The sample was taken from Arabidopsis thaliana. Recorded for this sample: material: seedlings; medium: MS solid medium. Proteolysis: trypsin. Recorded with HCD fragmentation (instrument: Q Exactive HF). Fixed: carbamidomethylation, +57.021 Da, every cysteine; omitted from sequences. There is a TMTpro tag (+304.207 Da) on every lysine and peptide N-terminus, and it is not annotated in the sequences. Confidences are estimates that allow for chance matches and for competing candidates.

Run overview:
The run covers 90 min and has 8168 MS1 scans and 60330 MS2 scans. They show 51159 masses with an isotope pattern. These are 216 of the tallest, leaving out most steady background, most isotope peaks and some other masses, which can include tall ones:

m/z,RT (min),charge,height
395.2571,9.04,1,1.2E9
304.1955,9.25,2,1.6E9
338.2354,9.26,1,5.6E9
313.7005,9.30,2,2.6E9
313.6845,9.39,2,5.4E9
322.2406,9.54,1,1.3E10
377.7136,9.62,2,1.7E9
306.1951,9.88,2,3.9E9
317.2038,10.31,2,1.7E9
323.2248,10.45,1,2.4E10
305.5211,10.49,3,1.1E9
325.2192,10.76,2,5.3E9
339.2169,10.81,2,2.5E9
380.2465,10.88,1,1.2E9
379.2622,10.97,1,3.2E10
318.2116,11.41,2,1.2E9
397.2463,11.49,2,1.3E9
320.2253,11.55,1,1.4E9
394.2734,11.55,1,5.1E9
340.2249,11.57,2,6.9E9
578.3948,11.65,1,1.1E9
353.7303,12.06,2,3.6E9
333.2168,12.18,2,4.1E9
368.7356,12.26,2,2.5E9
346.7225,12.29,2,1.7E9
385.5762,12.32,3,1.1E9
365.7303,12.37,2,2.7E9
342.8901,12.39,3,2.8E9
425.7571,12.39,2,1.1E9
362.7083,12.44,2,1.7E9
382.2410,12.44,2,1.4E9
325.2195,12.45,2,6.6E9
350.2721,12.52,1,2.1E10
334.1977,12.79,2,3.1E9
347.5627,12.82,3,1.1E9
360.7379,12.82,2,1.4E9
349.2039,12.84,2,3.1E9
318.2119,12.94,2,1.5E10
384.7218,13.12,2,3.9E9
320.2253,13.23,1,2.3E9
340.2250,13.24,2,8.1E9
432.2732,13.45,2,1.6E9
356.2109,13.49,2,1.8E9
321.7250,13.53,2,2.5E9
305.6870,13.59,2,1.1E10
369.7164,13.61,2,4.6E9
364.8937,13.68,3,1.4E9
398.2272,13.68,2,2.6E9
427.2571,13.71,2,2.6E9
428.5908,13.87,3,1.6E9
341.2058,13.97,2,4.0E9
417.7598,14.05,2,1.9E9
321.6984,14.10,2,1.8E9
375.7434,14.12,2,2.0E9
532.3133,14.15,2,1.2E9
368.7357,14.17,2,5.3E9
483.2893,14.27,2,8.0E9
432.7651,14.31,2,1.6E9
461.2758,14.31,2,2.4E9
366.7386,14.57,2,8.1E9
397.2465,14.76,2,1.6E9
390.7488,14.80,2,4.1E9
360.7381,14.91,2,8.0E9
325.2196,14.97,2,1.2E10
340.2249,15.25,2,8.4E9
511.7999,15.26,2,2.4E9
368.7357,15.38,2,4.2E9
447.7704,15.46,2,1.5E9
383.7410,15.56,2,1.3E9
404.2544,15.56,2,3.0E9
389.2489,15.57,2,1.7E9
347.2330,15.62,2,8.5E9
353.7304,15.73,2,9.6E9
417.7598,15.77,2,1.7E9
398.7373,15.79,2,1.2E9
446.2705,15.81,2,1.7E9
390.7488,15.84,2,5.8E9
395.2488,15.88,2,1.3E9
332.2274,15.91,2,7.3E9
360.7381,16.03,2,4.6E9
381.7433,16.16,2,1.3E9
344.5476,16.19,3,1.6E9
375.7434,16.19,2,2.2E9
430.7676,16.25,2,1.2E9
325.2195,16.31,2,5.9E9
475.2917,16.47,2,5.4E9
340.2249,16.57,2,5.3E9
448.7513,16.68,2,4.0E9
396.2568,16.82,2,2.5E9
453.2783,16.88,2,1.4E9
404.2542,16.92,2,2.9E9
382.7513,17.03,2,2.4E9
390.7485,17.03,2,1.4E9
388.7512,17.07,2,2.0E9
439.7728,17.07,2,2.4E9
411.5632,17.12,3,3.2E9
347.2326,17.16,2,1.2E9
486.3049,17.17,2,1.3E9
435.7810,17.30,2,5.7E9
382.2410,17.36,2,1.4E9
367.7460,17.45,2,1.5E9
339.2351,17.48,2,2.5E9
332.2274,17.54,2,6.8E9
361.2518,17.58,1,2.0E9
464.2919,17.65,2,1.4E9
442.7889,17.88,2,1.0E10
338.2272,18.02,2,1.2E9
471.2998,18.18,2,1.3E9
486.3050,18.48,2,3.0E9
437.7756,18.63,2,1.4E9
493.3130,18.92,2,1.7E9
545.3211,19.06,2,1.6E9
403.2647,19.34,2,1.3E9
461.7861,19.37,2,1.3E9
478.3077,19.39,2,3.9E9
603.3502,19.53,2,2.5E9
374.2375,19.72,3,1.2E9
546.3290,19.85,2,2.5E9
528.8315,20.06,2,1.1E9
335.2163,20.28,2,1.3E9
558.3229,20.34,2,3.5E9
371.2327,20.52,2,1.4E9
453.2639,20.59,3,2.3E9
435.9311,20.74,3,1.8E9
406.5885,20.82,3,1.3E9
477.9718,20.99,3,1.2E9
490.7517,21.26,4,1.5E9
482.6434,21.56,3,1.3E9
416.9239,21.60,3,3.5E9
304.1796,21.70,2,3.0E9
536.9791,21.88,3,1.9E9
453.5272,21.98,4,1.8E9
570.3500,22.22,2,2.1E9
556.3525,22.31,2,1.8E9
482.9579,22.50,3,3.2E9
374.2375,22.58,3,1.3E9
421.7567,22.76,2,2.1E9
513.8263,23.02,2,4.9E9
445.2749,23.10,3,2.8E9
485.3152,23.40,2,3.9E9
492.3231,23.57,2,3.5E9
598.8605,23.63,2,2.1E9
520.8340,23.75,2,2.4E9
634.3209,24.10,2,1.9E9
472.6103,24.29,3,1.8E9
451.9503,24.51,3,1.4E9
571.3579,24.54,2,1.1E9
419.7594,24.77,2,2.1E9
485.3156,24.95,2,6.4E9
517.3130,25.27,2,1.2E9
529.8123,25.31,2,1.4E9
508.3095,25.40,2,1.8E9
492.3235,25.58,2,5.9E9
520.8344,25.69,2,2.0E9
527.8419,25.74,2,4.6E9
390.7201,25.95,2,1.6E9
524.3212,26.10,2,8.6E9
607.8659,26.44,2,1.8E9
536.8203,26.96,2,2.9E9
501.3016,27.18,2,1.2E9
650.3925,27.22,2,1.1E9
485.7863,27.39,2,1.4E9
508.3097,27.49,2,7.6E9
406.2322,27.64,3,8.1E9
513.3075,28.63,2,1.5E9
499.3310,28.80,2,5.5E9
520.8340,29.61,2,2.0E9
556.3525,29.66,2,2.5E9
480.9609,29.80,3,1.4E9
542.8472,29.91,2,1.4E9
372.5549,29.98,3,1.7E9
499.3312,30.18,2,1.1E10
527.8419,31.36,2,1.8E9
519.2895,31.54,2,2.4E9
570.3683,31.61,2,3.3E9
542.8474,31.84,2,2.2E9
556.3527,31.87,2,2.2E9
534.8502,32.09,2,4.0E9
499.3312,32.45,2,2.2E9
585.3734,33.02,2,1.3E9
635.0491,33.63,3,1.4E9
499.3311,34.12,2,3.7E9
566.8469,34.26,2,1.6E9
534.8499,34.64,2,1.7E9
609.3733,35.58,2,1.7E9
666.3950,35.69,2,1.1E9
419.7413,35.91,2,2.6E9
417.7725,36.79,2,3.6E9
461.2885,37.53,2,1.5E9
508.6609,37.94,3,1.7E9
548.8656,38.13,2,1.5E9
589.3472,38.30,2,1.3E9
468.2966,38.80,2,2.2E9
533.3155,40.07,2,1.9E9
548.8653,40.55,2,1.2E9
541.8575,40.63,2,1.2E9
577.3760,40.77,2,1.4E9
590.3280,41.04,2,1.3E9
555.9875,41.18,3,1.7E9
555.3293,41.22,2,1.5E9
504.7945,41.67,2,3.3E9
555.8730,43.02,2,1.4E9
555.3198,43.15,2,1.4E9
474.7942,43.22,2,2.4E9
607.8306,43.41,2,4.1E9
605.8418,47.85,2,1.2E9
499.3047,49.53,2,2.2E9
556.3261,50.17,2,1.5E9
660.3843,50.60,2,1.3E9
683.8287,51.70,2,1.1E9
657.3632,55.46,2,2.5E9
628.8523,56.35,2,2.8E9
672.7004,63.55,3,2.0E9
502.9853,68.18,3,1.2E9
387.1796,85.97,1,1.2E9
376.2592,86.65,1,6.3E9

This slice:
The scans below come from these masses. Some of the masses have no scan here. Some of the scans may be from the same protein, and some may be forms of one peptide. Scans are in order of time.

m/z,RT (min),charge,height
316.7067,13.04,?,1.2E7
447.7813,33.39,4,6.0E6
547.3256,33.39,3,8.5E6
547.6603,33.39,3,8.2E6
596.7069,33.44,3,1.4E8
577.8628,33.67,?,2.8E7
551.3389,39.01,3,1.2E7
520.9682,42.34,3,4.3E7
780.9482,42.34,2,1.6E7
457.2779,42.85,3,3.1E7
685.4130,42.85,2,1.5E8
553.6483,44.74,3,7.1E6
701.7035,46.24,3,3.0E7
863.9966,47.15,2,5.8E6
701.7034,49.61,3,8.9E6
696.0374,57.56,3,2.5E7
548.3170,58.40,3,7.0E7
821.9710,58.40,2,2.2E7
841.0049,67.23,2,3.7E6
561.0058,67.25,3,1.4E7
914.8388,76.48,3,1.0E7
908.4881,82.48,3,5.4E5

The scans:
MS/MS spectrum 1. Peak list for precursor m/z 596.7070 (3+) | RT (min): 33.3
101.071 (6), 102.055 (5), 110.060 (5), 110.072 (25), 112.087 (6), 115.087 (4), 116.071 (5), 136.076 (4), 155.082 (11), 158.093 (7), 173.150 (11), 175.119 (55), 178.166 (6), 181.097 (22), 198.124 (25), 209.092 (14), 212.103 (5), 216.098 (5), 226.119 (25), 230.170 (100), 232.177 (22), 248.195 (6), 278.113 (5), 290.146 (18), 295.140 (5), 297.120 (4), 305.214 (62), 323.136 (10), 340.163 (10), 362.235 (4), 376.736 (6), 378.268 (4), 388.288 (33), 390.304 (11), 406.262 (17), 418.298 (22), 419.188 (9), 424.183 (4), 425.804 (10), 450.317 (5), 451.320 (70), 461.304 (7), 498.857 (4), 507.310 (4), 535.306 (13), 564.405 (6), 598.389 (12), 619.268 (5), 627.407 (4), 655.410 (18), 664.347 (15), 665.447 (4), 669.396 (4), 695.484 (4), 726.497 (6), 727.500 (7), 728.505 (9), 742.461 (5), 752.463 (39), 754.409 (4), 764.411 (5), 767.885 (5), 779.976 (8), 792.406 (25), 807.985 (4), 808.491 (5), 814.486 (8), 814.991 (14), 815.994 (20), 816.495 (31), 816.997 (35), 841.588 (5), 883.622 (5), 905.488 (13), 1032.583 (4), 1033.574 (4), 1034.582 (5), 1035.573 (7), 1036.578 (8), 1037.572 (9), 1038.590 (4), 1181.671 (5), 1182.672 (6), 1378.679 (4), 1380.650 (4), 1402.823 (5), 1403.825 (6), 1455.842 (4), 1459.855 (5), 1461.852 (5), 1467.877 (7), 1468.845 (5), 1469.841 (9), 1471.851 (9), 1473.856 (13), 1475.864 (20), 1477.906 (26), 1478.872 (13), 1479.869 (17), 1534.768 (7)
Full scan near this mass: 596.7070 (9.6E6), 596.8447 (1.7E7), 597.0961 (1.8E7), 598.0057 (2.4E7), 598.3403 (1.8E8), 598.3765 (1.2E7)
Annotation: y1 (451.320); y2 (883.622); y3++ (498.857); y5++ (627.407); b1 (406.262); b2 (535.306); b3 (664.347); b4 (792.406); b5 (905.488); b6++ (669.396); a1 (378.268); a2 (507.310); a4 (764.411); imm. Q (101.071); imm. E (102.055); intact tag (305.214)
Sequence: TEEQLKK (highly likely)
Source protein: Dihydrolipoyl dehydrogenase 2, mitochondrial (LPD2, Q9M5K2) (or a close relative)

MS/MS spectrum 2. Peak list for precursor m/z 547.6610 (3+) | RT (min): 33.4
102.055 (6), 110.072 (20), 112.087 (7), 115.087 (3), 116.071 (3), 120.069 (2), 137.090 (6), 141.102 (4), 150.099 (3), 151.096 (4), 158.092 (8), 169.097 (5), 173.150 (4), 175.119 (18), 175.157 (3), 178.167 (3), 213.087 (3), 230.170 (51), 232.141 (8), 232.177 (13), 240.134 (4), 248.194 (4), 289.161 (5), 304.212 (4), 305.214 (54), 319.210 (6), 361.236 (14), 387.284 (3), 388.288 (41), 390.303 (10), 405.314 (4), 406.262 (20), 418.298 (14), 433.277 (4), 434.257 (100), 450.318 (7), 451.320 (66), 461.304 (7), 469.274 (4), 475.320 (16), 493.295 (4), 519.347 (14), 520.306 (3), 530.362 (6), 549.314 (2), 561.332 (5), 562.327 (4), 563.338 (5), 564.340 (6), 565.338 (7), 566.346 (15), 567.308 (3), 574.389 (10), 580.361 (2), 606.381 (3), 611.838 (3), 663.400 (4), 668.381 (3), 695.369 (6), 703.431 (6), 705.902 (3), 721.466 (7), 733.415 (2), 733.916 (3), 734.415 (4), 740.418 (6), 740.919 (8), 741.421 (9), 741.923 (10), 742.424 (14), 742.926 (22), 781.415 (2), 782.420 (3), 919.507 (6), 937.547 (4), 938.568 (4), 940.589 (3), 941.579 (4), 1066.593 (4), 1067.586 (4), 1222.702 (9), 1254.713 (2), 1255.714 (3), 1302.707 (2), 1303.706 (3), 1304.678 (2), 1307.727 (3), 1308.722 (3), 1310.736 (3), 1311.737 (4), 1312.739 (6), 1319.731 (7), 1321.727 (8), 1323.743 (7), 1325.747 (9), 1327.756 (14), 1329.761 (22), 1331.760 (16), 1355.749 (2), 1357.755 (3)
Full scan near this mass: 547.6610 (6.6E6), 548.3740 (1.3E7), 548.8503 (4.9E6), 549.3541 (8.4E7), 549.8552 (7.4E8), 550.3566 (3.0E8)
Annotation: y1 (175.119); y2 (232.141); y3 (289.161); y4 (721.466); y4++ (361.236); y6 (937.547); y6++ (469.274); y7 (1066.593); y9++ (611.838); b1 (418.298); b2 (475.320); b3 (574.389); b4 (703.431); b6 (919.507); y1-NH3 (158.092); a1 (390.303); imm. E (102.055); imm. R-NH3 (112.087); intact tag (305.214)
Sequence: IGVETDKGGR as its M+1 isotope (almost certain)
Source protein: Dihydrolipoyl dehydrogenase 2, mitochondrial (LPD2, Q9M5K2)

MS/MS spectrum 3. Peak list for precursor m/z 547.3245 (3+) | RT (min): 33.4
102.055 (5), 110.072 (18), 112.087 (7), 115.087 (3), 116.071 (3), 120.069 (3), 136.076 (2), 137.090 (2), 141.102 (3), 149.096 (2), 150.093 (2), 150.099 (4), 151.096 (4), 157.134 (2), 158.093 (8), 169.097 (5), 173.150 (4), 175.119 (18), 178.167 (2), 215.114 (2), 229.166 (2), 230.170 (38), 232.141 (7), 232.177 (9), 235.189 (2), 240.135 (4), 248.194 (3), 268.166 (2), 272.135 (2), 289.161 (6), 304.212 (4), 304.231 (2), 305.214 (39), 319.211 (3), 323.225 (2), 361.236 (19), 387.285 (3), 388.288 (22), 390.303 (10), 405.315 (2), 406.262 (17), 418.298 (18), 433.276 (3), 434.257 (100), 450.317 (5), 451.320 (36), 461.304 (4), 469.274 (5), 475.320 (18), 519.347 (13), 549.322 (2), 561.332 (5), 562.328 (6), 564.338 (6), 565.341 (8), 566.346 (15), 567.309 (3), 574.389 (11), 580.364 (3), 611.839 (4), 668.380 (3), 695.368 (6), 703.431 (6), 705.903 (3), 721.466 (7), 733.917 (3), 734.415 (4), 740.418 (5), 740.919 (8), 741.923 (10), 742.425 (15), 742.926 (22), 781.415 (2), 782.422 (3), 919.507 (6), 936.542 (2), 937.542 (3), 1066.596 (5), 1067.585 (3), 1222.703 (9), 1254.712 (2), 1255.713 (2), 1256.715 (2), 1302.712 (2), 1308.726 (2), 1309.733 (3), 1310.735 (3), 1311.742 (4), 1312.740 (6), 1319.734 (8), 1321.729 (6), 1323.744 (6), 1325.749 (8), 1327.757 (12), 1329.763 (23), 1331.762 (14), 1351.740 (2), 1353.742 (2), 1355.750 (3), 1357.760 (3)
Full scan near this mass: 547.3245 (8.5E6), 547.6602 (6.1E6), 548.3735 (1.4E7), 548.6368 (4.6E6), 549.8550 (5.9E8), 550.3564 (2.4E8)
Annotation: y1 (175.119); y2 (232.141); y3 (289.161); y4 (721.466); y4++ (361.236); y6 (937.542); y6++ (469.274); y9++ (611.839); b1 (418.298); b2 (475.320); b3 (574.389); b4 (703.431); b6 (919.507); y1-NH3 (158.093); y2-NH3 (215.114); y3-NH3 (272.135); a1 (390.303); imm. E (102.055); imm. R-NH3 (112.087); intact tag (305.214)
Sequence: IGVETDKGGR (almost certain)
Source protein: Dihydrolipoyl dehydrogenase 2, mitochondrial (LPD2, Q9M5K2)

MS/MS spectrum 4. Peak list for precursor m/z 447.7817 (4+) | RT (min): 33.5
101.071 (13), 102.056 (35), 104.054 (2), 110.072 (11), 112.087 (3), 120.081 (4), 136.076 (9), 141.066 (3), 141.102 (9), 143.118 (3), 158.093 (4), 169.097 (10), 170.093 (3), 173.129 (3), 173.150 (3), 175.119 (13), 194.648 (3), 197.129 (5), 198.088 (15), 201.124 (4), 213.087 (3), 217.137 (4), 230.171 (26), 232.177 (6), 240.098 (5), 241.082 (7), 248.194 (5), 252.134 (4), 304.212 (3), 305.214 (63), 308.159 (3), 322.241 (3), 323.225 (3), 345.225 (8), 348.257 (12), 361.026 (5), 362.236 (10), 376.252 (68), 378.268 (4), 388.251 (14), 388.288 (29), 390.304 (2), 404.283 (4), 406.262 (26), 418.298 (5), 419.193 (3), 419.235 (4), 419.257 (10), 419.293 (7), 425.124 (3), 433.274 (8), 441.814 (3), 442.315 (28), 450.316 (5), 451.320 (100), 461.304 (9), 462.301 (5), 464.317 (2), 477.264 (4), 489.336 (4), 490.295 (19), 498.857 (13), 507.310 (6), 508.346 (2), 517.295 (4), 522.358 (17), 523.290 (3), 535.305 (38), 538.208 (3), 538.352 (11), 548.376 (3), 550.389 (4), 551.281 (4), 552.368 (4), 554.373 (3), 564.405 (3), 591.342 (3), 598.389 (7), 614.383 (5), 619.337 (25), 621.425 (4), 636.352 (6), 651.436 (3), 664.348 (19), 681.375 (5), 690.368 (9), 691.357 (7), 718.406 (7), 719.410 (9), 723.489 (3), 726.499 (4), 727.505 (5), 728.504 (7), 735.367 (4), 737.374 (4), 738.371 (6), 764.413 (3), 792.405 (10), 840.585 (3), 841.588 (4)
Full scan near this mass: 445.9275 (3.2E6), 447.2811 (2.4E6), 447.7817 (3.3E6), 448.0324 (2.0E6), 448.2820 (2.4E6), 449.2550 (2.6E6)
The same neutral mass as scan 1, at another charge and at about the same time. The peaks in common include that scan's b1, b2, b3, b4, y1 and y3++.
Annotation: y1 (451.320); y2++ (442.315); y3++ (498.857); b1 (406.262); b2 (535.305); b3 (664.348); b4 (792.405); y4-NH3++ (554.373); b2-H2O (517.295); a1 (378.268); a2 (507.310); a3 (636.352); a4 (764.413); imm. Q (101.071); imm. E (102.056); intact tag (305.214)
Sequence: TEEQLKK (almost certain)
Source protein: Dihydrolipoyl dehydrogenase 2, mitochondrial (LPD2, Q9M5K2) (or a close relative)

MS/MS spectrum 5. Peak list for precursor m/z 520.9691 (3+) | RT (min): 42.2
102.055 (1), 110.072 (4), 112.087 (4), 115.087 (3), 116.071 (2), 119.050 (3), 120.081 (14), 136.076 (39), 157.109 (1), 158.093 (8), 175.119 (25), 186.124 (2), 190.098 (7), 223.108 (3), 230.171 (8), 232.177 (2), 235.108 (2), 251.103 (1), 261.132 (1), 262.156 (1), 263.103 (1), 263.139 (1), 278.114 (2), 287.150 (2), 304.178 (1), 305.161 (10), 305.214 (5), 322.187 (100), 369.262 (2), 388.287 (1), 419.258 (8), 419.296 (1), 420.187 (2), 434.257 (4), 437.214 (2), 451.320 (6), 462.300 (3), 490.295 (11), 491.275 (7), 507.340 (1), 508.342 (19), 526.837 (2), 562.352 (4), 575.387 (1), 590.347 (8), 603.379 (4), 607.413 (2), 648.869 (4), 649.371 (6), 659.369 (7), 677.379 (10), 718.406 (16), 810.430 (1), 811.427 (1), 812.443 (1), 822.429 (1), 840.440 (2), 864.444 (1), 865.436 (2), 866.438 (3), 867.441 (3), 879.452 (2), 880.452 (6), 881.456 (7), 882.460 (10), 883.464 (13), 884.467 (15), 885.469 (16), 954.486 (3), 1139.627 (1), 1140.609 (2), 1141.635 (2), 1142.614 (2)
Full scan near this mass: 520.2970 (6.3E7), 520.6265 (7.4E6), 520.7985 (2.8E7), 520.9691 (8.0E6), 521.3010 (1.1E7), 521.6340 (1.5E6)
Annotation: y1 (451.320); y2 (508.342); y3 (607.413); b1 (434.257); b2 (491.275); b3 (590.347); b4 (677.379); b5 (840.440); b6 (954.486); b4-H2O (659.369); b5-H2O (822.429); a3 (562.352); a5 (812.443); imm. E (102.055); imm. Y (136.076); intact tag (305.214)
Sequence: EGVSYNVGK (almost certain)
Source protein: Dihydrolipoyl dehydrogenase 2, mitochondrial (LPD2, Q9M5K2)

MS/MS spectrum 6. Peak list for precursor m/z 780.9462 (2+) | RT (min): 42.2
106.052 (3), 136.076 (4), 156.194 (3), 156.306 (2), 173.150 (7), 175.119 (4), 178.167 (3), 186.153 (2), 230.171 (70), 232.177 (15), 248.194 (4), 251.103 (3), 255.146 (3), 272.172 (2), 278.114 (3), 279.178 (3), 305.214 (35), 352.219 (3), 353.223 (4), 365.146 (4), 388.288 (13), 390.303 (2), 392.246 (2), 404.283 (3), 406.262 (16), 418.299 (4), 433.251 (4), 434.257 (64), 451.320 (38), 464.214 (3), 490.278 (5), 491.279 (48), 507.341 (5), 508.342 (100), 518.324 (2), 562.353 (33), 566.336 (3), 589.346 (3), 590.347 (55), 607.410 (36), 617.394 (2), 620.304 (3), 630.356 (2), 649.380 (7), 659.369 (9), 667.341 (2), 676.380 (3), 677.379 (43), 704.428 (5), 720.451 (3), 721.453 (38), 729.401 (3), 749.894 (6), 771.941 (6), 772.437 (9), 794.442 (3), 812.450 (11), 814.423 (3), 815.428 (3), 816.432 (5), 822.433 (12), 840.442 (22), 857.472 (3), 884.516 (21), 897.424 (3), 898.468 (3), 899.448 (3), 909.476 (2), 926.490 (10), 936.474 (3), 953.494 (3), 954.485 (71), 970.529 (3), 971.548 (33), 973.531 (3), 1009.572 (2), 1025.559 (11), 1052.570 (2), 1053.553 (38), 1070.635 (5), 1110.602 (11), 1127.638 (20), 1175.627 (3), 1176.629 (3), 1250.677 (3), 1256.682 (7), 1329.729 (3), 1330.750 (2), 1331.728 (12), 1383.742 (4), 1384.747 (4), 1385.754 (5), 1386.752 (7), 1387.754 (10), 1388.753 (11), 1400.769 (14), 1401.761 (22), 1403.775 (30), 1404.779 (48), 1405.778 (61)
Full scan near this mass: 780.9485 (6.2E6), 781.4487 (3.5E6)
Same neutral mass as scan 5, at another charge and at about the same time. Shared peaks include that scan's b2, b3, b4, b5, b6, y1, y2 and y3.
Annotation: y1 (451.320); y2 (508.342); y3 (607.410); y4 (721.453); y5 (884.516); y6 (971.548); y8 (1127.638); b1 (434.257); b2 (491.279); b3 (590.347); b4 (677.379); b5 (840.442); b6 (954.485); b7 (1053.553); y4-NH3 (704.428); y8-NH3 (1110.602); b4-H2O (659.369); b5-H2O (822.433); b6-H2O (936.474); a1 (406.262); a3 (562.353); a4 (649.380); a5 (812.450); a6 (926.490); a7 (1025.559); precursor-H2O++ (771.941); precursor-NH3++ (772.437); internal SY (251.103); internal YN (278.114); internal SYN (365.146); internal VSYN (464.214); imm. Y (136.076); intact tag (305.214)
Sequence: EGVSYNVGK (almost certain)
Source protein: Dihydrolipoyl dehydrogenase 2, mitochondrial (LPD2, Q9M5K2)

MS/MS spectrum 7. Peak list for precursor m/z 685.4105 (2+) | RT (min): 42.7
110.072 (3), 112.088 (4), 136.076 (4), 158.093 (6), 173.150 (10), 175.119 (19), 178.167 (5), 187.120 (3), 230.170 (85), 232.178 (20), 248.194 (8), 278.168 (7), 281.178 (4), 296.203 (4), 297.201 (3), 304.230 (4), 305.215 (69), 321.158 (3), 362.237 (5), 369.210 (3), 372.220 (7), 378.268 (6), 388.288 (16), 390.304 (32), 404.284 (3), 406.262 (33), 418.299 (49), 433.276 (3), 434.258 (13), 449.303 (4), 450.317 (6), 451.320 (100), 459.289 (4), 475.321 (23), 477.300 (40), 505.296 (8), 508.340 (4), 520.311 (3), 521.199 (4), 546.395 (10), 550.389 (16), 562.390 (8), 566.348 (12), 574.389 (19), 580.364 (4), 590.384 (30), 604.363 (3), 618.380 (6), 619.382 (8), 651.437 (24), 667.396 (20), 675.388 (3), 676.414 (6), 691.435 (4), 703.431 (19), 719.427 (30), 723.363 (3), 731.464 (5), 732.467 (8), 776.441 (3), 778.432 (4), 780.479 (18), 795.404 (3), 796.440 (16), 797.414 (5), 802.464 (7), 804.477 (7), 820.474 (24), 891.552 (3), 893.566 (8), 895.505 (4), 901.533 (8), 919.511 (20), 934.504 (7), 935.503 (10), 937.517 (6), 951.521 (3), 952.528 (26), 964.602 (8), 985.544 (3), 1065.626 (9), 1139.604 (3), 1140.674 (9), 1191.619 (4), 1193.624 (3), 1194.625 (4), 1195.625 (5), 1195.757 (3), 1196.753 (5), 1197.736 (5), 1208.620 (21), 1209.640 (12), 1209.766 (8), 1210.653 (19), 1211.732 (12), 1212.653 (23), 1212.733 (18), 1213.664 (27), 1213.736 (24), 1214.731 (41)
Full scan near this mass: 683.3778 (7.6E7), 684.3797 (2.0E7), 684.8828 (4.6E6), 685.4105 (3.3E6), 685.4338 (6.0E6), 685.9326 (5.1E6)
Compared with scan 3, the neutral mass is about 270.15 Da lighter. Recurring here: scan 3's b1, b2, b3, b4 and b6. Moved by the same mass: scan 3's y4 to 451.320 (y1 here), y6 to 667.396 (y3 here).
Annotation: y1 (451.320); y2 (566.348); y3 (667.396); y4 (796.440); y5 (895.505); y6 (952.528); b1 (418.299); b2 (475.321); b3 (574.389); b4 (703.431); b5 (804.477); b6 (919.511); y4-H2O (778.432); y6-NH3 (935.503); a1 (390.304); a3 (546.395); precursor-H2O++ (676.414); intact tag (305.215)
Sequence: IGVETDK (almost certain)
Source protein: Dihydrolipoyl dehydrogenase 2, mitochondrial (LPD2, Q9M5K2) (or a close relative)
Another precursor seems to contribute: TAIETVK (2+, m/z 685.43): b2 (477.300); y2 (550.389); b3 (590.384); y3 (651.437); b4 (719.427); y4 (780.479); b5 (820.474); y5 (893.566); y6 (964.602)

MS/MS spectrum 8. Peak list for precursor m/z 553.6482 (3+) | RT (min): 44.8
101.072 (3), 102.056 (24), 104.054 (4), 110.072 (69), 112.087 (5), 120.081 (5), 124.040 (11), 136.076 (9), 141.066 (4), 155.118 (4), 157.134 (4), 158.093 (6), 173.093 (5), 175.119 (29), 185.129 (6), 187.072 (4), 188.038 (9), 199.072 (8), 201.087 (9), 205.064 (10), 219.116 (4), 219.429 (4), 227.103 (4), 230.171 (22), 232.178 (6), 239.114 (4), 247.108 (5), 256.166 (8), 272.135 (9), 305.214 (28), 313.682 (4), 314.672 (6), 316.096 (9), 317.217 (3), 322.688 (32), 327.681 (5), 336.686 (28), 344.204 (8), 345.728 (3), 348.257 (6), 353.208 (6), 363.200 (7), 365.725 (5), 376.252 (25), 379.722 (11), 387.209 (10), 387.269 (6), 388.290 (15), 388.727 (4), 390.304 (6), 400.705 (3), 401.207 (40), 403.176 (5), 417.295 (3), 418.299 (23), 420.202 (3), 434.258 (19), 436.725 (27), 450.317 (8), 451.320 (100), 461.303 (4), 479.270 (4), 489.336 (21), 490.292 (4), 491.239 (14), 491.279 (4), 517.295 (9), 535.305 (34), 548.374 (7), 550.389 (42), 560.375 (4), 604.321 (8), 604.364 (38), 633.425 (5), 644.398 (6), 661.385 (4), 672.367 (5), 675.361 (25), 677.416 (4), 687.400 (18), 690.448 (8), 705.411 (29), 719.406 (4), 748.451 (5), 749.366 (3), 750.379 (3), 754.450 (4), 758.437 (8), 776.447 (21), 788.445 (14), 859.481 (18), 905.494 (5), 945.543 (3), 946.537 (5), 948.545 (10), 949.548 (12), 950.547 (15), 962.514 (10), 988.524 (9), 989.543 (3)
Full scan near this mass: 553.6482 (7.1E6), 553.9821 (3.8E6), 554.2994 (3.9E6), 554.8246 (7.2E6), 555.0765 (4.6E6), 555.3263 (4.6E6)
Annotation: y1 (451.320); y2 (550.389); y4 (754.450); b1 (376.252); b2 (489.336); b3 (604.364); b4 (705.411); b5 (776.447); b6 (905.494); b7 (962.514); y3-CH4SO (633.425); y4-CH4SO (690.448); b4-H2O (687.400); b5-H2O (758.437); a1 (348.257); a4 (677.416); a5 (748.451); internal IDTA (401.207); imm. E (102.056); imm. M (104.054); intact tag (305.214)
Sequence: AIDTAEGM(+15.99)VK (almost certain)
Source protein: Dihydrolipoyl dehydrogenase 2, mitochondrial (LPD2, Q9M5K2)
Another precursor seems to contribute: ETHEAIAIAMNR (3+, m/z 553.97): y1 (175.119); y3 (420.202); y4 (491.239); b2 (535.305); y5 (604.321); b3 (672.367); y6 (675.361); y7 (788.445); y8 (859.481); y9 (988.524)

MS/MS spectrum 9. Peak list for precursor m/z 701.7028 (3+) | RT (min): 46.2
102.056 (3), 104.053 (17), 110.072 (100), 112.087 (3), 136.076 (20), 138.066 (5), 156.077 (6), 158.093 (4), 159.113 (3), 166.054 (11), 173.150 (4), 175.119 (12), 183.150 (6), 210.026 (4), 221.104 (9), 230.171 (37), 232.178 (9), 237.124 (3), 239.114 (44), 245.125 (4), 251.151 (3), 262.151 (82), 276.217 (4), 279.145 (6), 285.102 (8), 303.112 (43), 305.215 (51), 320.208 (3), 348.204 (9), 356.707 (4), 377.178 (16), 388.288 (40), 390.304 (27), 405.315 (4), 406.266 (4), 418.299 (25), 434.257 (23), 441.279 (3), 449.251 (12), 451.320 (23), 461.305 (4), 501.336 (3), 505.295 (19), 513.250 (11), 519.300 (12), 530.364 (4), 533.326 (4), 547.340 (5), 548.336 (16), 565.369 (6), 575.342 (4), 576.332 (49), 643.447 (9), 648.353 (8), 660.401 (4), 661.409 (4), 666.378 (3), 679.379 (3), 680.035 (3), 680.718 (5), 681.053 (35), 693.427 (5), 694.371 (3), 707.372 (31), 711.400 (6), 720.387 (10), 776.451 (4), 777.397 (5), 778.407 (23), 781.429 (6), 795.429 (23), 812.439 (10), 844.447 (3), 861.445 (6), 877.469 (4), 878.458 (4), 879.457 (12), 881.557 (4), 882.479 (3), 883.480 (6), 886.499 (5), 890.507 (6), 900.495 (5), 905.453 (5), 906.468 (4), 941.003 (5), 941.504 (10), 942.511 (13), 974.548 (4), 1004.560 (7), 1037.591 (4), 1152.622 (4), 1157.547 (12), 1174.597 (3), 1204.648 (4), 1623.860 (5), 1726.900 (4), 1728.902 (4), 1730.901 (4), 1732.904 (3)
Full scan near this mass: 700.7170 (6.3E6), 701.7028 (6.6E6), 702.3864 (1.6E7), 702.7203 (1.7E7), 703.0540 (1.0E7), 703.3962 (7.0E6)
Annotation: y1 (166.054); y2 (303.112); y4 (513.250); b1 (434.257); b2 (505.295); b3 (576.332); b4 (707.372); b5 (778.407); b6 (879.457); b8 (1157.547); b9++ (795.429); b11++ (900.495); y2-CH4SO (239.114); y2-H2O (285.102); y4-CH4SO (449.251); y5-CH4SO (881.557); b6-H2O (861.445); a1 (406.266); a3 (548.336); a4 (679.379); precursor-CH4SO+++ (680.035); internal PIH (348.204); internal KPI (643.447); internal YDK (711.400); imm. E (102.056); imm. M (104.053); imm. H (110.072); imm. Y (136.076); intact tag (305.215)
Sequence: EAAMATYDKPIHM(+15.99) as its M+1 isotope (almost certain)
Source protein: Dihydrolipoyl dehydrogenase 2, mitochondrial (LPD2, Q9M5K2)

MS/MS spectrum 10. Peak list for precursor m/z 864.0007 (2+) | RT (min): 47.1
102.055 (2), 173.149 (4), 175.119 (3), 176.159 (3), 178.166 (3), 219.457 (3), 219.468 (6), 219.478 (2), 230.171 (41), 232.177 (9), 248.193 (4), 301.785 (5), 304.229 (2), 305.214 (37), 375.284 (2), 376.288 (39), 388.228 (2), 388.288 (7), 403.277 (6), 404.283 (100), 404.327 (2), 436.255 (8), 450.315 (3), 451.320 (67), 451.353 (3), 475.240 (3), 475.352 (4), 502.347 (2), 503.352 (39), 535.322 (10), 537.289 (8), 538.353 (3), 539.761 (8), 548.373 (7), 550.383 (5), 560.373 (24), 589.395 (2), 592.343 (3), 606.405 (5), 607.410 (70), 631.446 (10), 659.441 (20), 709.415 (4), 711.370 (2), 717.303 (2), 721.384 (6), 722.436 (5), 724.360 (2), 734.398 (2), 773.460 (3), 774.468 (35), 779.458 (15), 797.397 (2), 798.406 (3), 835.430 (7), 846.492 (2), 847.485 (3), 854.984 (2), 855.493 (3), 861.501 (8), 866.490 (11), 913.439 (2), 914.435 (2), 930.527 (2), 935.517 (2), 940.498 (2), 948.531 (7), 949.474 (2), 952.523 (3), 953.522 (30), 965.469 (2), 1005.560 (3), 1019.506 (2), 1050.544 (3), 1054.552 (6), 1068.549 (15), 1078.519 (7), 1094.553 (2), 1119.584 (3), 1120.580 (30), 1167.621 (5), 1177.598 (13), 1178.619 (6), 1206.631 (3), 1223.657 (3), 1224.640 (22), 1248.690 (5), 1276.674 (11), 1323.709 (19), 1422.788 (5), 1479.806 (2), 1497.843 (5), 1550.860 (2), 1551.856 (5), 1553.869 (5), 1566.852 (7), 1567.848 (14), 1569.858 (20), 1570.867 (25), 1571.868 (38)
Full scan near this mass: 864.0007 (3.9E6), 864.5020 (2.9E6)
Annotation: y1 (451.320); y2 (550.383); y3 (607.410); y4 (722.436); y5 (779.458); y6 (866.490); y7 (953.522); y8 (1068.549); y9 (1167.621); y10 (1224.640); y11 (1323.709); b1 (404.283); b2 (503.352); b3 (560.373); b4 (659.441); b5 (774.468); b6 (861.501); b7 (948.531); b8 (1005.560); b9 (1120.580); b10 (1177.598); b11 (1276.674); y7-H2O (935.517); y8-H2O (1050.544); y10-H2O (1206.631); b7-H2O (930.527); a1 (376.288); a2 (475.352); a4 (631.446); precursor-H2O++ (854.984); intact tag (305.214); precursor-H2O++ 13C (855.493)
Sequence: VVGVDSSGDGVK (highly likely)
Source protein: Dihydrolipoyl dehydrogenase 2, mitochondrial (LPD2, Q9M5K2)

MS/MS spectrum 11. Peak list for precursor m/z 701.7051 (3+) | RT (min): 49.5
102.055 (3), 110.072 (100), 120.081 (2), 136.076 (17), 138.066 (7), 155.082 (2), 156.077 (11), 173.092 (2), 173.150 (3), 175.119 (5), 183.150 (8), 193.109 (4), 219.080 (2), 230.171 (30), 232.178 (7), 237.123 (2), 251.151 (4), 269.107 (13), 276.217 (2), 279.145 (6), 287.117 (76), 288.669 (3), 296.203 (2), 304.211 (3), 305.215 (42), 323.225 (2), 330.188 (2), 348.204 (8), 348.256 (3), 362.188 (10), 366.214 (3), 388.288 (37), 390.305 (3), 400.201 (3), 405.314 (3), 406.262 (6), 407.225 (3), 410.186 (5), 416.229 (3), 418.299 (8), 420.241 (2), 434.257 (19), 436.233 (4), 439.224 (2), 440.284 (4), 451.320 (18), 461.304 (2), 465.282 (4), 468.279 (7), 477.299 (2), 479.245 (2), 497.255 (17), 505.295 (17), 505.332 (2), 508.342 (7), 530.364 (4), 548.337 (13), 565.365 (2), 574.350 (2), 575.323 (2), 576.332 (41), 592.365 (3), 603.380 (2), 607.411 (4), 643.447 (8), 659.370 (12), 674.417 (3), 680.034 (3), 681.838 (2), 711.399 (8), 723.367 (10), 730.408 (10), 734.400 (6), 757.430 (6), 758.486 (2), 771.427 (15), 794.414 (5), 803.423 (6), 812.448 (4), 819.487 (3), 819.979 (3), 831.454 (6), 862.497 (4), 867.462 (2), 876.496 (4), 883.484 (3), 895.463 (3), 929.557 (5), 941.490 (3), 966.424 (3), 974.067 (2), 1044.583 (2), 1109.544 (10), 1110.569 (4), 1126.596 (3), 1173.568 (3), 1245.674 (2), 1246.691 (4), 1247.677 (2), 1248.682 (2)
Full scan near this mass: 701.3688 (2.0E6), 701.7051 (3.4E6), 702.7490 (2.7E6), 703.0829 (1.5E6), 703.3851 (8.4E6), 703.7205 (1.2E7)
Annotation: y2 (287.117); y3 (400.201); y4 (497.255); y5 (929.557); y5++ (465.282); y6 (1044.583); b1 (434.257); b2 (505.295); b3 (576.332); b4 (723.367); b9++ (803.423); y2-H2O (269.107); y4-H2O (479.245); b4-CH4SO (659.370); b5-CH4SO (730.408); b6-CH4SO (831.454); b8-CH4SO (1109.544); a1 (406.262); a2 (477.299); a3 (548.337); precursor-CH4SO+++ (680.034); internal AT-H2O (155.082); internal AT (173.092); internal AM(+15.99) (219.080); internal IH (251.151); internal PIH (348.204); internal KP (530.364); internal KPI (643.447); internal YDK (711.399); internal TYDK (812.448); imm. E (102.055); imm. H (110.072); imm. Y (136.076); intact tag (305.215)
Sequence: EAAM(+15.99)ATYDKPIHM as its M+1 isotope (almost certain)
Source protein: Dihydrolipoyl dehydrogenase 2, mitochondrial (LPD2, Q9M5K2)

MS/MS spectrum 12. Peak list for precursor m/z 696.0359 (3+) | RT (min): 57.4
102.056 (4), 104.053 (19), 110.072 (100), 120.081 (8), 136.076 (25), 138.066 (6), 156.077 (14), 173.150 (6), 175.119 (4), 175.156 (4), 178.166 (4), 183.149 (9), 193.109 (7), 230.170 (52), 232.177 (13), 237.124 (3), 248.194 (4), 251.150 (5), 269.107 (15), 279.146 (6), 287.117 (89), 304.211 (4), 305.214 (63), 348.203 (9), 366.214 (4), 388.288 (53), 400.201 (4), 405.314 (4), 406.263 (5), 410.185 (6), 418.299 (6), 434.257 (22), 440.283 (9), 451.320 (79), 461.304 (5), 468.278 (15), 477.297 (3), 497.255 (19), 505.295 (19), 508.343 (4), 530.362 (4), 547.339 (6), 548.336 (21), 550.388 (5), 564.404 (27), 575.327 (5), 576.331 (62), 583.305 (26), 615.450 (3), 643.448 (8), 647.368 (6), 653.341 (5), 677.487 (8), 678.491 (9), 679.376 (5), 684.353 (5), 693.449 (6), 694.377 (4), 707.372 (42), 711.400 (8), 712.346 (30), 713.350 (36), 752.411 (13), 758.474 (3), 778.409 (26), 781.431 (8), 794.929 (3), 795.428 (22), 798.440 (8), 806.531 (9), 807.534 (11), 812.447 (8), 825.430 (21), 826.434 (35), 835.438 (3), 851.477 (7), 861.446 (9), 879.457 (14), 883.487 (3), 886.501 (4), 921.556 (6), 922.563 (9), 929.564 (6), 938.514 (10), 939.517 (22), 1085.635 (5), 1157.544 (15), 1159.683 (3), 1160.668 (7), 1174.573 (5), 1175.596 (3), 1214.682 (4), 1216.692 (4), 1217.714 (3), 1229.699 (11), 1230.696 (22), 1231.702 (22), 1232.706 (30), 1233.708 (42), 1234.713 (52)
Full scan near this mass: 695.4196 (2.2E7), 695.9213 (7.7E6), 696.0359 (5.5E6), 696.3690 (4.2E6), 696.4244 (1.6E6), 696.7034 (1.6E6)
Annotation: y2 (287.117); y3 (400.201); y4 (497.255); y5 (929.564); b1 (434.257); b2 (505.295); b3 (576.331); b4 (707.372); b5 (778.409); b6 (879.457); b8 (1157.544); b9++ (795.428); y2-H2O (269.107); b6-H2O (861.446); b10-NH3++ (835.438); a1 (406.263); a2 (477.297); a3 (548.336); a4 (679.376); internal PIH (348.203); internal KPI (643.448); internal YDK (711.400); internal DKPI (758.474); internal TYDK (812.447); imm. E (102.056); imm. M (104.053); imm. H (110.072); imm. Y (136.076); intact tag (305.214)
Sequence: EAAMATYDKPIHM (almost certain)
Source protein: Dihydrolipoyl dehydrogenase 2, mitochondrial (LPD2, Q9M5K2)

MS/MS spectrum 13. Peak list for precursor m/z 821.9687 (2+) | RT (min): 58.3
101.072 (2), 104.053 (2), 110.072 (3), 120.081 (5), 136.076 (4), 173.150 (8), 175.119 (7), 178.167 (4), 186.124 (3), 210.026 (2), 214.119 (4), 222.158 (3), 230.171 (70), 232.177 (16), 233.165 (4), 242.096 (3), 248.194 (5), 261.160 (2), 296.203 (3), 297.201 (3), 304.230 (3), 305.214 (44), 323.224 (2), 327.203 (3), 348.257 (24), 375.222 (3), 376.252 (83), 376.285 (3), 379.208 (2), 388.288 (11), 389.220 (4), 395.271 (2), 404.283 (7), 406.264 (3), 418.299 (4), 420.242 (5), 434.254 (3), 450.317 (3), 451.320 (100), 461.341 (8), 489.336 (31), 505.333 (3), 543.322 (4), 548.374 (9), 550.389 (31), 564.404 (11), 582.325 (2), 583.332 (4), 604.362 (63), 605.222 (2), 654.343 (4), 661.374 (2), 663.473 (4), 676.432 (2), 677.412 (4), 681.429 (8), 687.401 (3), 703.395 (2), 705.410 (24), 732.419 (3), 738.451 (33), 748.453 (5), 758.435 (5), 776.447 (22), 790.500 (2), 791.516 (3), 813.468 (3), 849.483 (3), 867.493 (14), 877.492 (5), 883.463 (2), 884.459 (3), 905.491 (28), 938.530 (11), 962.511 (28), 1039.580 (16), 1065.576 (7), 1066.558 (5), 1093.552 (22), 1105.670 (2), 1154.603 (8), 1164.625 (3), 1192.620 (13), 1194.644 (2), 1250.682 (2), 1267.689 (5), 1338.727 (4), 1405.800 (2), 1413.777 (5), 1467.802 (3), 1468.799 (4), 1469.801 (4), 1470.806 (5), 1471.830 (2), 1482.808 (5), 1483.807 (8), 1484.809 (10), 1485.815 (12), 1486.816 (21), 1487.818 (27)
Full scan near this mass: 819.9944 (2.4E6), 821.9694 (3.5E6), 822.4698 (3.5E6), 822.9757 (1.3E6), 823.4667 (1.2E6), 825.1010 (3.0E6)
Compared with scan 8, the neutral mass is about 16.00 Da lighter. Recurring here: scan 8's b2, b3, b4, b5, b6, b7, y1 and y2. Shifted by that mass: scan 8's y4 to 738.451.
Annotation: y1 (451.320); y2 (550.389); y3 (681.429); y4 (738.451); y5 (867.493); y5++ (434.254); y6 (938.530); y7 (1039.580); y8 (1154.603); y9 (1267.689); b1 (376.252); b2 (489.336); b3 (604.362); b4 (705.410); b5 (776.447); b6 (905.491); b7 (962.511); b8 (1093.552); b9 (1192.620); y5-H2O (849.483); b4-H2O (687.401); b5-H2O (758.435); a1 (348.257); a2 (461.341); a4 (677.412); a5 (748.453); a6 (877.492); a9 (1164.625); imm. M (104.053); intact tag (305.214)
Sequence: AIDTAEGMVK (almost certain)
Source protein: Dihydrolipoyl dehydrogenase 2, mitochondrial (LPD2, Q9M5K2)

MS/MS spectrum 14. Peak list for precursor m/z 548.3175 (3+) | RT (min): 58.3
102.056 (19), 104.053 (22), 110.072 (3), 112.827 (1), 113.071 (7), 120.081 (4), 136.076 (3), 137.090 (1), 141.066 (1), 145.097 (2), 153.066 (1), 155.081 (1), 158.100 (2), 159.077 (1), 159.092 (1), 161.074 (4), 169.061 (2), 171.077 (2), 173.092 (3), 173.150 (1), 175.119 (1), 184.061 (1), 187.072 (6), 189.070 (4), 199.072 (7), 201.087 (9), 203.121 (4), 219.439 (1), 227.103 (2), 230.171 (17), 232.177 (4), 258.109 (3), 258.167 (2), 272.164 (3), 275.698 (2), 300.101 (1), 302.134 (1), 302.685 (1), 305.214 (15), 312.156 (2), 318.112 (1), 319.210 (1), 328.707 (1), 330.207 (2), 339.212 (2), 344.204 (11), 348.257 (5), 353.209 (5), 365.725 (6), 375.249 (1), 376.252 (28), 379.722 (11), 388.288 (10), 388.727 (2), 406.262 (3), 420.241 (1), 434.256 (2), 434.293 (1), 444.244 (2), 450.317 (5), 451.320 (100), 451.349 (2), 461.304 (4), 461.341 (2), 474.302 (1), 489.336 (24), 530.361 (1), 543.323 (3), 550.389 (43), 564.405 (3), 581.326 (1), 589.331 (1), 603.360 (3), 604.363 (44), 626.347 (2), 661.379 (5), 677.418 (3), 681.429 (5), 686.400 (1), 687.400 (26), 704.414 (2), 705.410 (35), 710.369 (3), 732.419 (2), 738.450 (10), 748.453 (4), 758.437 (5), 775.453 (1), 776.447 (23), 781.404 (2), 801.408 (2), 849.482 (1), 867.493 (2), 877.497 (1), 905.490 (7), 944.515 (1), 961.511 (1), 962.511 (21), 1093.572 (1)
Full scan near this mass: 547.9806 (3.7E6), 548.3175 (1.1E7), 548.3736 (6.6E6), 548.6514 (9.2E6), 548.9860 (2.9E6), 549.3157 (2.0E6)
The same neutral mass as scan 13, in a different charge state and at about the same time. The peaks in common include that scan's b5, b6, b7, y1, y2, y3, y4 and y5.
Annotation: y1 (451.320); y2 (550.389); y2++ (275.698); y3 (681.429); y4 (738.450); y5 (867.493); b1 (376.252); b2 (489.336); b3 (604.363); b4 (705.410); b5 (776.447); b6 (905.490); b7 (962.511); y1-NH3 (434.293); y5-H2O (849.482); b4-H2O (687.400); b5-H2O (758.437); a1 (348.257); a2 (461.341); a4 (677.418); a5 (748.453); a6 (877.497); internal TA-CO (145.097); internal TA-H2O (155.081); internal EG-CO (159.077); internal GM-CO (161.074); internal EG-H2O (169.061); internal TA (173.092); internal EG (187.072); internal GM (189.070); internal AE (201.087); internal AEG (258.109); internal EGM-H2O (300.101); internal TAE (302.134); internal EGM (318.112); imm. E (102.056); imm. M (104.053); intact tag (305.214)
Sequence: AIDTAEGMVK (almost certain)
Source protein: Dihydrolipoyl dehydrogenase 2, mitochondrial (LPD2, Q9M5K2)

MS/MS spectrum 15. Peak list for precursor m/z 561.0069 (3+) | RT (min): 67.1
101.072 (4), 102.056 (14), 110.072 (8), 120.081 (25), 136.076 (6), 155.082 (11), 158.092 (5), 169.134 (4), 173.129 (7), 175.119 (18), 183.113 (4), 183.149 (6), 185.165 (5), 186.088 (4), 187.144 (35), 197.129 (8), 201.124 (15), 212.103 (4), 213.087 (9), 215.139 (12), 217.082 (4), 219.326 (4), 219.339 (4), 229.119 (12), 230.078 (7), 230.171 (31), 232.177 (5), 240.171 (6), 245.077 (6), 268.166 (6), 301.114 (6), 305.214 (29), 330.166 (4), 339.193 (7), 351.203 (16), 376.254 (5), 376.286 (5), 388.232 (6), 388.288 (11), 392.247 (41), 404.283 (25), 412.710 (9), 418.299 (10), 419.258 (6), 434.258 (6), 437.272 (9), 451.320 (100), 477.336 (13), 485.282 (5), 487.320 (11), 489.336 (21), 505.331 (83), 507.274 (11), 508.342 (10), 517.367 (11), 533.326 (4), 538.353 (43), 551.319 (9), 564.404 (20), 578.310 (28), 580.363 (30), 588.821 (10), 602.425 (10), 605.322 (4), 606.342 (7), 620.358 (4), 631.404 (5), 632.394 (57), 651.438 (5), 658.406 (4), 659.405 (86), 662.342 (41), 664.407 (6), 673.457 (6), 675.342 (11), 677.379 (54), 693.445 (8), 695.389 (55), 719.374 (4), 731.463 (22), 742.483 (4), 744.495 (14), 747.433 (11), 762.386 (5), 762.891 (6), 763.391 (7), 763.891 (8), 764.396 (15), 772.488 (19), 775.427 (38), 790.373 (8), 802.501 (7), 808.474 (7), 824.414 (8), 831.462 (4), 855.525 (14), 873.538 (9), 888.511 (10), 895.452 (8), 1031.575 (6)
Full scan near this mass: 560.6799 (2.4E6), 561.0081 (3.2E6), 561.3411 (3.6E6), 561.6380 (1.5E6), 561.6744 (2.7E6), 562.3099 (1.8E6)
Annotation: y1 (451.320); y2 (580.363); y3 (695.389); y4 (808.474); b1 (392.247); b2 (505.331); b4 (659.405); b5 (772.488); b6 (873.538); y3-H2O (677.379); y3-H2O++ (339.193); b2-H2O (487.320); b6-H2O (855.525); a2 (477.336); a5 (744.495); internal LPG (268.166); internal TID (330.166); imm. E (102.056); intact tag (305.214)
Sequence: SLPGITIDEK (almost certain)
Source protein: Dihydrolipoyl dehydrogenase 2, mitochondrial (LPD2, Q9M5K2) (or a close relative)

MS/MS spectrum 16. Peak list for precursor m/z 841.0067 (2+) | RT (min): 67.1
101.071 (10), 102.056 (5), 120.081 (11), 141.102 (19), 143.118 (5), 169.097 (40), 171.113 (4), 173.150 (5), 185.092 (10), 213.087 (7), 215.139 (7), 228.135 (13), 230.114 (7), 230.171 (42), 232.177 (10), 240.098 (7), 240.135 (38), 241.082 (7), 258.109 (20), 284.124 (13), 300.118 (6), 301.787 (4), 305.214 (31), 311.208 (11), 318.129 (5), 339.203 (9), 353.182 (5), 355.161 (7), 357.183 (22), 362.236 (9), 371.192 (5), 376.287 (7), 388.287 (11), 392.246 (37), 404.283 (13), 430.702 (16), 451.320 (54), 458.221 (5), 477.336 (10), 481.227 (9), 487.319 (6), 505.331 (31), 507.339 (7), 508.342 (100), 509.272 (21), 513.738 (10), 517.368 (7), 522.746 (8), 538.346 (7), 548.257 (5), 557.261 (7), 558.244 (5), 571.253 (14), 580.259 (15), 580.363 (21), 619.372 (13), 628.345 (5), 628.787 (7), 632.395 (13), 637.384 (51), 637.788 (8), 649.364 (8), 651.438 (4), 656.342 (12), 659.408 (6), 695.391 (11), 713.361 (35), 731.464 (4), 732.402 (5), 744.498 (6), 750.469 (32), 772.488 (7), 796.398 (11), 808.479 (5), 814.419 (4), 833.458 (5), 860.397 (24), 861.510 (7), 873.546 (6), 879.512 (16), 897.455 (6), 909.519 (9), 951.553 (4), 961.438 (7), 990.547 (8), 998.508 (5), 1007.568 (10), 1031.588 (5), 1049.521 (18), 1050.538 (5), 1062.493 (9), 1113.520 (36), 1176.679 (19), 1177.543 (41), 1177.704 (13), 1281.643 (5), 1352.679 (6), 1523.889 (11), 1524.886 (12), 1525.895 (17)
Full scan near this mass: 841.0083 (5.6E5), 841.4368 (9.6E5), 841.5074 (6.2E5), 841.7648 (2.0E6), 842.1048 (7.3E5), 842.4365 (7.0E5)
Same neutral mass as scan 15, at another charge and at about the same time. Shared peaks include that scan's b2, b4, b5, b6, y1, y2, y3 and y4.
Annotation: y1 (451.320); y2 (580.363); y3 (695.391); y4 (808.479); y5 (909.519); y8 (1176.679); b1 (392.246); b2 (505.331); b4 (659.408); b5 (772.488); b6 (873.546); b2-H2O (487.319); a2 (477.336); a5 (744.498); imm. E (102.056); intact tag (305.214)
Sequence: SLPGITIDEK (almost certain)
Source protein: Dihydrolipoyl dehydrogenase 2, mitochondrial (LPD2, Q9M5K2) (or a close relative)

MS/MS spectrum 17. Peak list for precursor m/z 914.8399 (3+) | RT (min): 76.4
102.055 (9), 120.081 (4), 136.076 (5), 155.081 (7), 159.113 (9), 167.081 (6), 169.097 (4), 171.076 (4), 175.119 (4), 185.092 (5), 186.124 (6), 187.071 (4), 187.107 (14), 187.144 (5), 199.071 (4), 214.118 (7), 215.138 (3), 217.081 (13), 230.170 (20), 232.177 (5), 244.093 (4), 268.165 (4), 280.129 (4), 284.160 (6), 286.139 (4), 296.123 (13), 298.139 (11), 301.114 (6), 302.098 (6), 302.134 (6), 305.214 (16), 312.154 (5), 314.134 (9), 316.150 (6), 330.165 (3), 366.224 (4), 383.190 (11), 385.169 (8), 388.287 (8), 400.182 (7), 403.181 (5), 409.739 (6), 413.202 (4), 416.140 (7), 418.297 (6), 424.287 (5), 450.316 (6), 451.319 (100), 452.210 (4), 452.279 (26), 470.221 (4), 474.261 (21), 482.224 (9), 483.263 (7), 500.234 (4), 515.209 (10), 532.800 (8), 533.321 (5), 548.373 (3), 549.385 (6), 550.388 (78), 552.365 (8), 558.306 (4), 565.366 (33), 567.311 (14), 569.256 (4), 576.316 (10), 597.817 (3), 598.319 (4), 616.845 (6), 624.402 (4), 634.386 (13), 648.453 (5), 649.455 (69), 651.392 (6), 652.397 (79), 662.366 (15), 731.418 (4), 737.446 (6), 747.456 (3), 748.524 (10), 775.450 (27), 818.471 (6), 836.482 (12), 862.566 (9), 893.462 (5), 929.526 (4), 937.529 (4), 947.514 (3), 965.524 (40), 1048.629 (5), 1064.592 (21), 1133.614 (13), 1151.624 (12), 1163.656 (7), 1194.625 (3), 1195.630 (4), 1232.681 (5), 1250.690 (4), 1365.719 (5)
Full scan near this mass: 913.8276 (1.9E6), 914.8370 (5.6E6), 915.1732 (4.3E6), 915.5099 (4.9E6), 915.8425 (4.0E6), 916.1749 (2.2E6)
Annotation: y1 (451.319); y2 (550.388); y3 (649.455); y4 (748.524); y5 (862.566); y7 (1048.629); y8 (1163.656); b1 (452.279); b2 (565.366); b3 (652.397); b5 (836.482); b6 (965.524); b7 (1064.592); b8 (1151.624); b9 (1250.690); b10 (1365.719); b3-H2O (634.386); b5-H2O (818.471); b6-H2O (947.514); b8-H2O (1133.614); b9-H2O (1232.681); a1 (424.287); a3 (624.402); a6 (937.529); internal VS-CO (159.113); internal SP-H2O (167.081); internal VS-H2O (169.097); internal SP (185.092); internal NV-CO (186.124); internal GE (187.071); internal VS (187.107); internal TI-CO (187.144); internal SE-H2O (199.071); internal NV (214.118); internal TI (215.138); internal SE (217.081); internal EN (244.093); internal IDG (286.139); internal PSE-H2O (296.123); internal SEV-H2O (298.139); internal GEN (301.114); internal DGE (302.098); internal SVD (302.134); internal DTI-H2O (312.154); internal PSE (314.134); internal SEV (316.150); internal DTI (330.165); internal GENV (400.182); internal SEVS (403.181); internal PSEV (413.202); internal DGEN (416.140); internal PSEVS (500.234); imm. E (102.055); imm. F (120.081); intact tag (305.214)
Sequence: FLSPSEVSVDTIDGENVVVK (almost certain)
Source protein: Dihydrolipoyl dehydrogenase 2, mitochondrial (LPD2, Q9M5K2)

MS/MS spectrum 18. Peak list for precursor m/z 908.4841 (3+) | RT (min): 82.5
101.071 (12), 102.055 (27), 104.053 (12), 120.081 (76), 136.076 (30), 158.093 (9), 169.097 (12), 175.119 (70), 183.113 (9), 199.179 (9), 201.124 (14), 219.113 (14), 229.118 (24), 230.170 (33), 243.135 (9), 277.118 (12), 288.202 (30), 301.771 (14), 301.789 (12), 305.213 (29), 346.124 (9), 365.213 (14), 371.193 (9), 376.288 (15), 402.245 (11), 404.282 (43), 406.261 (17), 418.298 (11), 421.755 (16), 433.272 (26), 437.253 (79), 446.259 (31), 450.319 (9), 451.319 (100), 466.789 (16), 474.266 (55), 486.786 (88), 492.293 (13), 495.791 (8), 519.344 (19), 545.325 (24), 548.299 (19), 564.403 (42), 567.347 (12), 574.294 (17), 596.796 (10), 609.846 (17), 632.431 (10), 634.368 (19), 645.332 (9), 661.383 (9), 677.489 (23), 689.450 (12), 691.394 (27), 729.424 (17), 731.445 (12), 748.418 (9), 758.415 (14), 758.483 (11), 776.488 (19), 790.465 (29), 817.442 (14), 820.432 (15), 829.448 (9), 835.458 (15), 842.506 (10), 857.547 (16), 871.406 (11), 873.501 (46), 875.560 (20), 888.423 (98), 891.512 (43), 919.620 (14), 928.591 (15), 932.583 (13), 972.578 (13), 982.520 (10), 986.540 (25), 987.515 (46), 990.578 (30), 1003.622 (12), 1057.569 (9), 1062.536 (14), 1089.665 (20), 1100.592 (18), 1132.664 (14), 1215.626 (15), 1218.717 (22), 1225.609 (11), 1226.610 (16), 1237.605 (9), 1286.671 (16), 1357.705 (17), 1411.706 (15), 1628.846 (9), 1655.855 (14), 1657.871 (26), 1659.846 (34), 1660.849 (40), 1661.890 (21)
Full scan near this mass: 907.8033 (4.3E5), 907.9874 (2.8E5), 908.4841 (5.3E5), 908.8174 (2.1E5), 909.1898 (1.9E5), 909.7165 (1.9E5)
Annotation: y1 (175.119); y2 (288.202); y4 (474.266); y8 (888.423); y10 (1100.592); b1 (418.298); b4 (691.394); b5 (790.465); b6 (891.512); b7 (990.578); y1-NH3 (158.093); y8-NH3 (871.406); b6-H2O (873.501); b7-H2O (972.578); internal AADI (371.193); imm. E (102.055); imm. M (104.053); imm. F (120.081); intact tag (305.213)
Sequence: LGSEVTVVEFAADIVPAMDGEIR as its M+1 isotope (almost certain)
Source protein: Dihydrolipoyl dehydrogenase 2, mitochondrial (LPD2, Q9M5K2)

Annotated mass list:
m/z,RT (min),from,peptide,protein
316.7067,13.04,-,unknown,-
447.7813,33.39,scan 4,TEEQLKK,LPD2 (or a close relative)
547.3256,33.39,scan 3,IGVETDKGGR,LPD2
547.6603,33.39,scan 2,IGVETDKGGR as its M+1 isotope,LPD2
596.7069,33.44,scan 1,TEEQLKK,LPD2 (or a close relative)
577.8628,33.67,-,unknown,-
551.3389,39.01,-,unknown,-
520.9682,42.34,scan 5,EGVSYNVGK,LPD2
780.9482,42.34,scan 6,EGVSYNVGK,LPD2
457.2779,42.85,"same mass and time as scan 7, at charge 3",IGVETDK,LPD2 (or a close relative)
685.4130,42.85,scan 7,IGVETDK,LPD2 (or a close relative)
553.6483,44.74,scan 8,AIDTAEGM(+15.99)VK,LPD2
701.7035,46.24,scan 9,EAAMATYDKPIHM(+15.99) as its M+1 isotope,LPD2
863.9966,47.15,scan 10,VVGVDSSGDGVK,LPD2
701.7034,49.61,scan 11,EAAM(+15.99)ATYDKPIHM as its M+1 isotope,LPD2
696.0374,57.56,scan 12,EAAMATYDKPIHM,LPD2
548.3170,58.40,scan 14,AIDTAEGMVK,LPD2
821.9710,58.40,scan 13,AIDTAEGMVK,LPD2
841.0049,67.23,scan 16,SLPGITIDEK,LPD2 (or a close relative)
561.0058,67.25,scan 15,SLPGITIDEK,LPD2 (or a close relative)
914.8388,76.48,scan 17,FLSPSEVSVDTIDGENVVVK,LPD2
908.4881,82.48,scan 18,LGSEVTVVEFAADIVPAMDGEIR as its M+1 isotope,LPD2

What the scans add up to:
- Scans 1, 2, 3, 4, 5, 6, 7, 8, 9, 10, 11, 12, 13, 14, 15, 16, 17 and 18: 10 peptides of Dihydrolipoyl dehydrogenase 2, mitochondrial (LPD2, Q9M5K2). These scans cover residues 157-176, 190-199, 236-258, 278-289, 326-335, 404-419, 430-439 and 495-507 of its 507 residues. 3 of the peptides could also come from a close relative.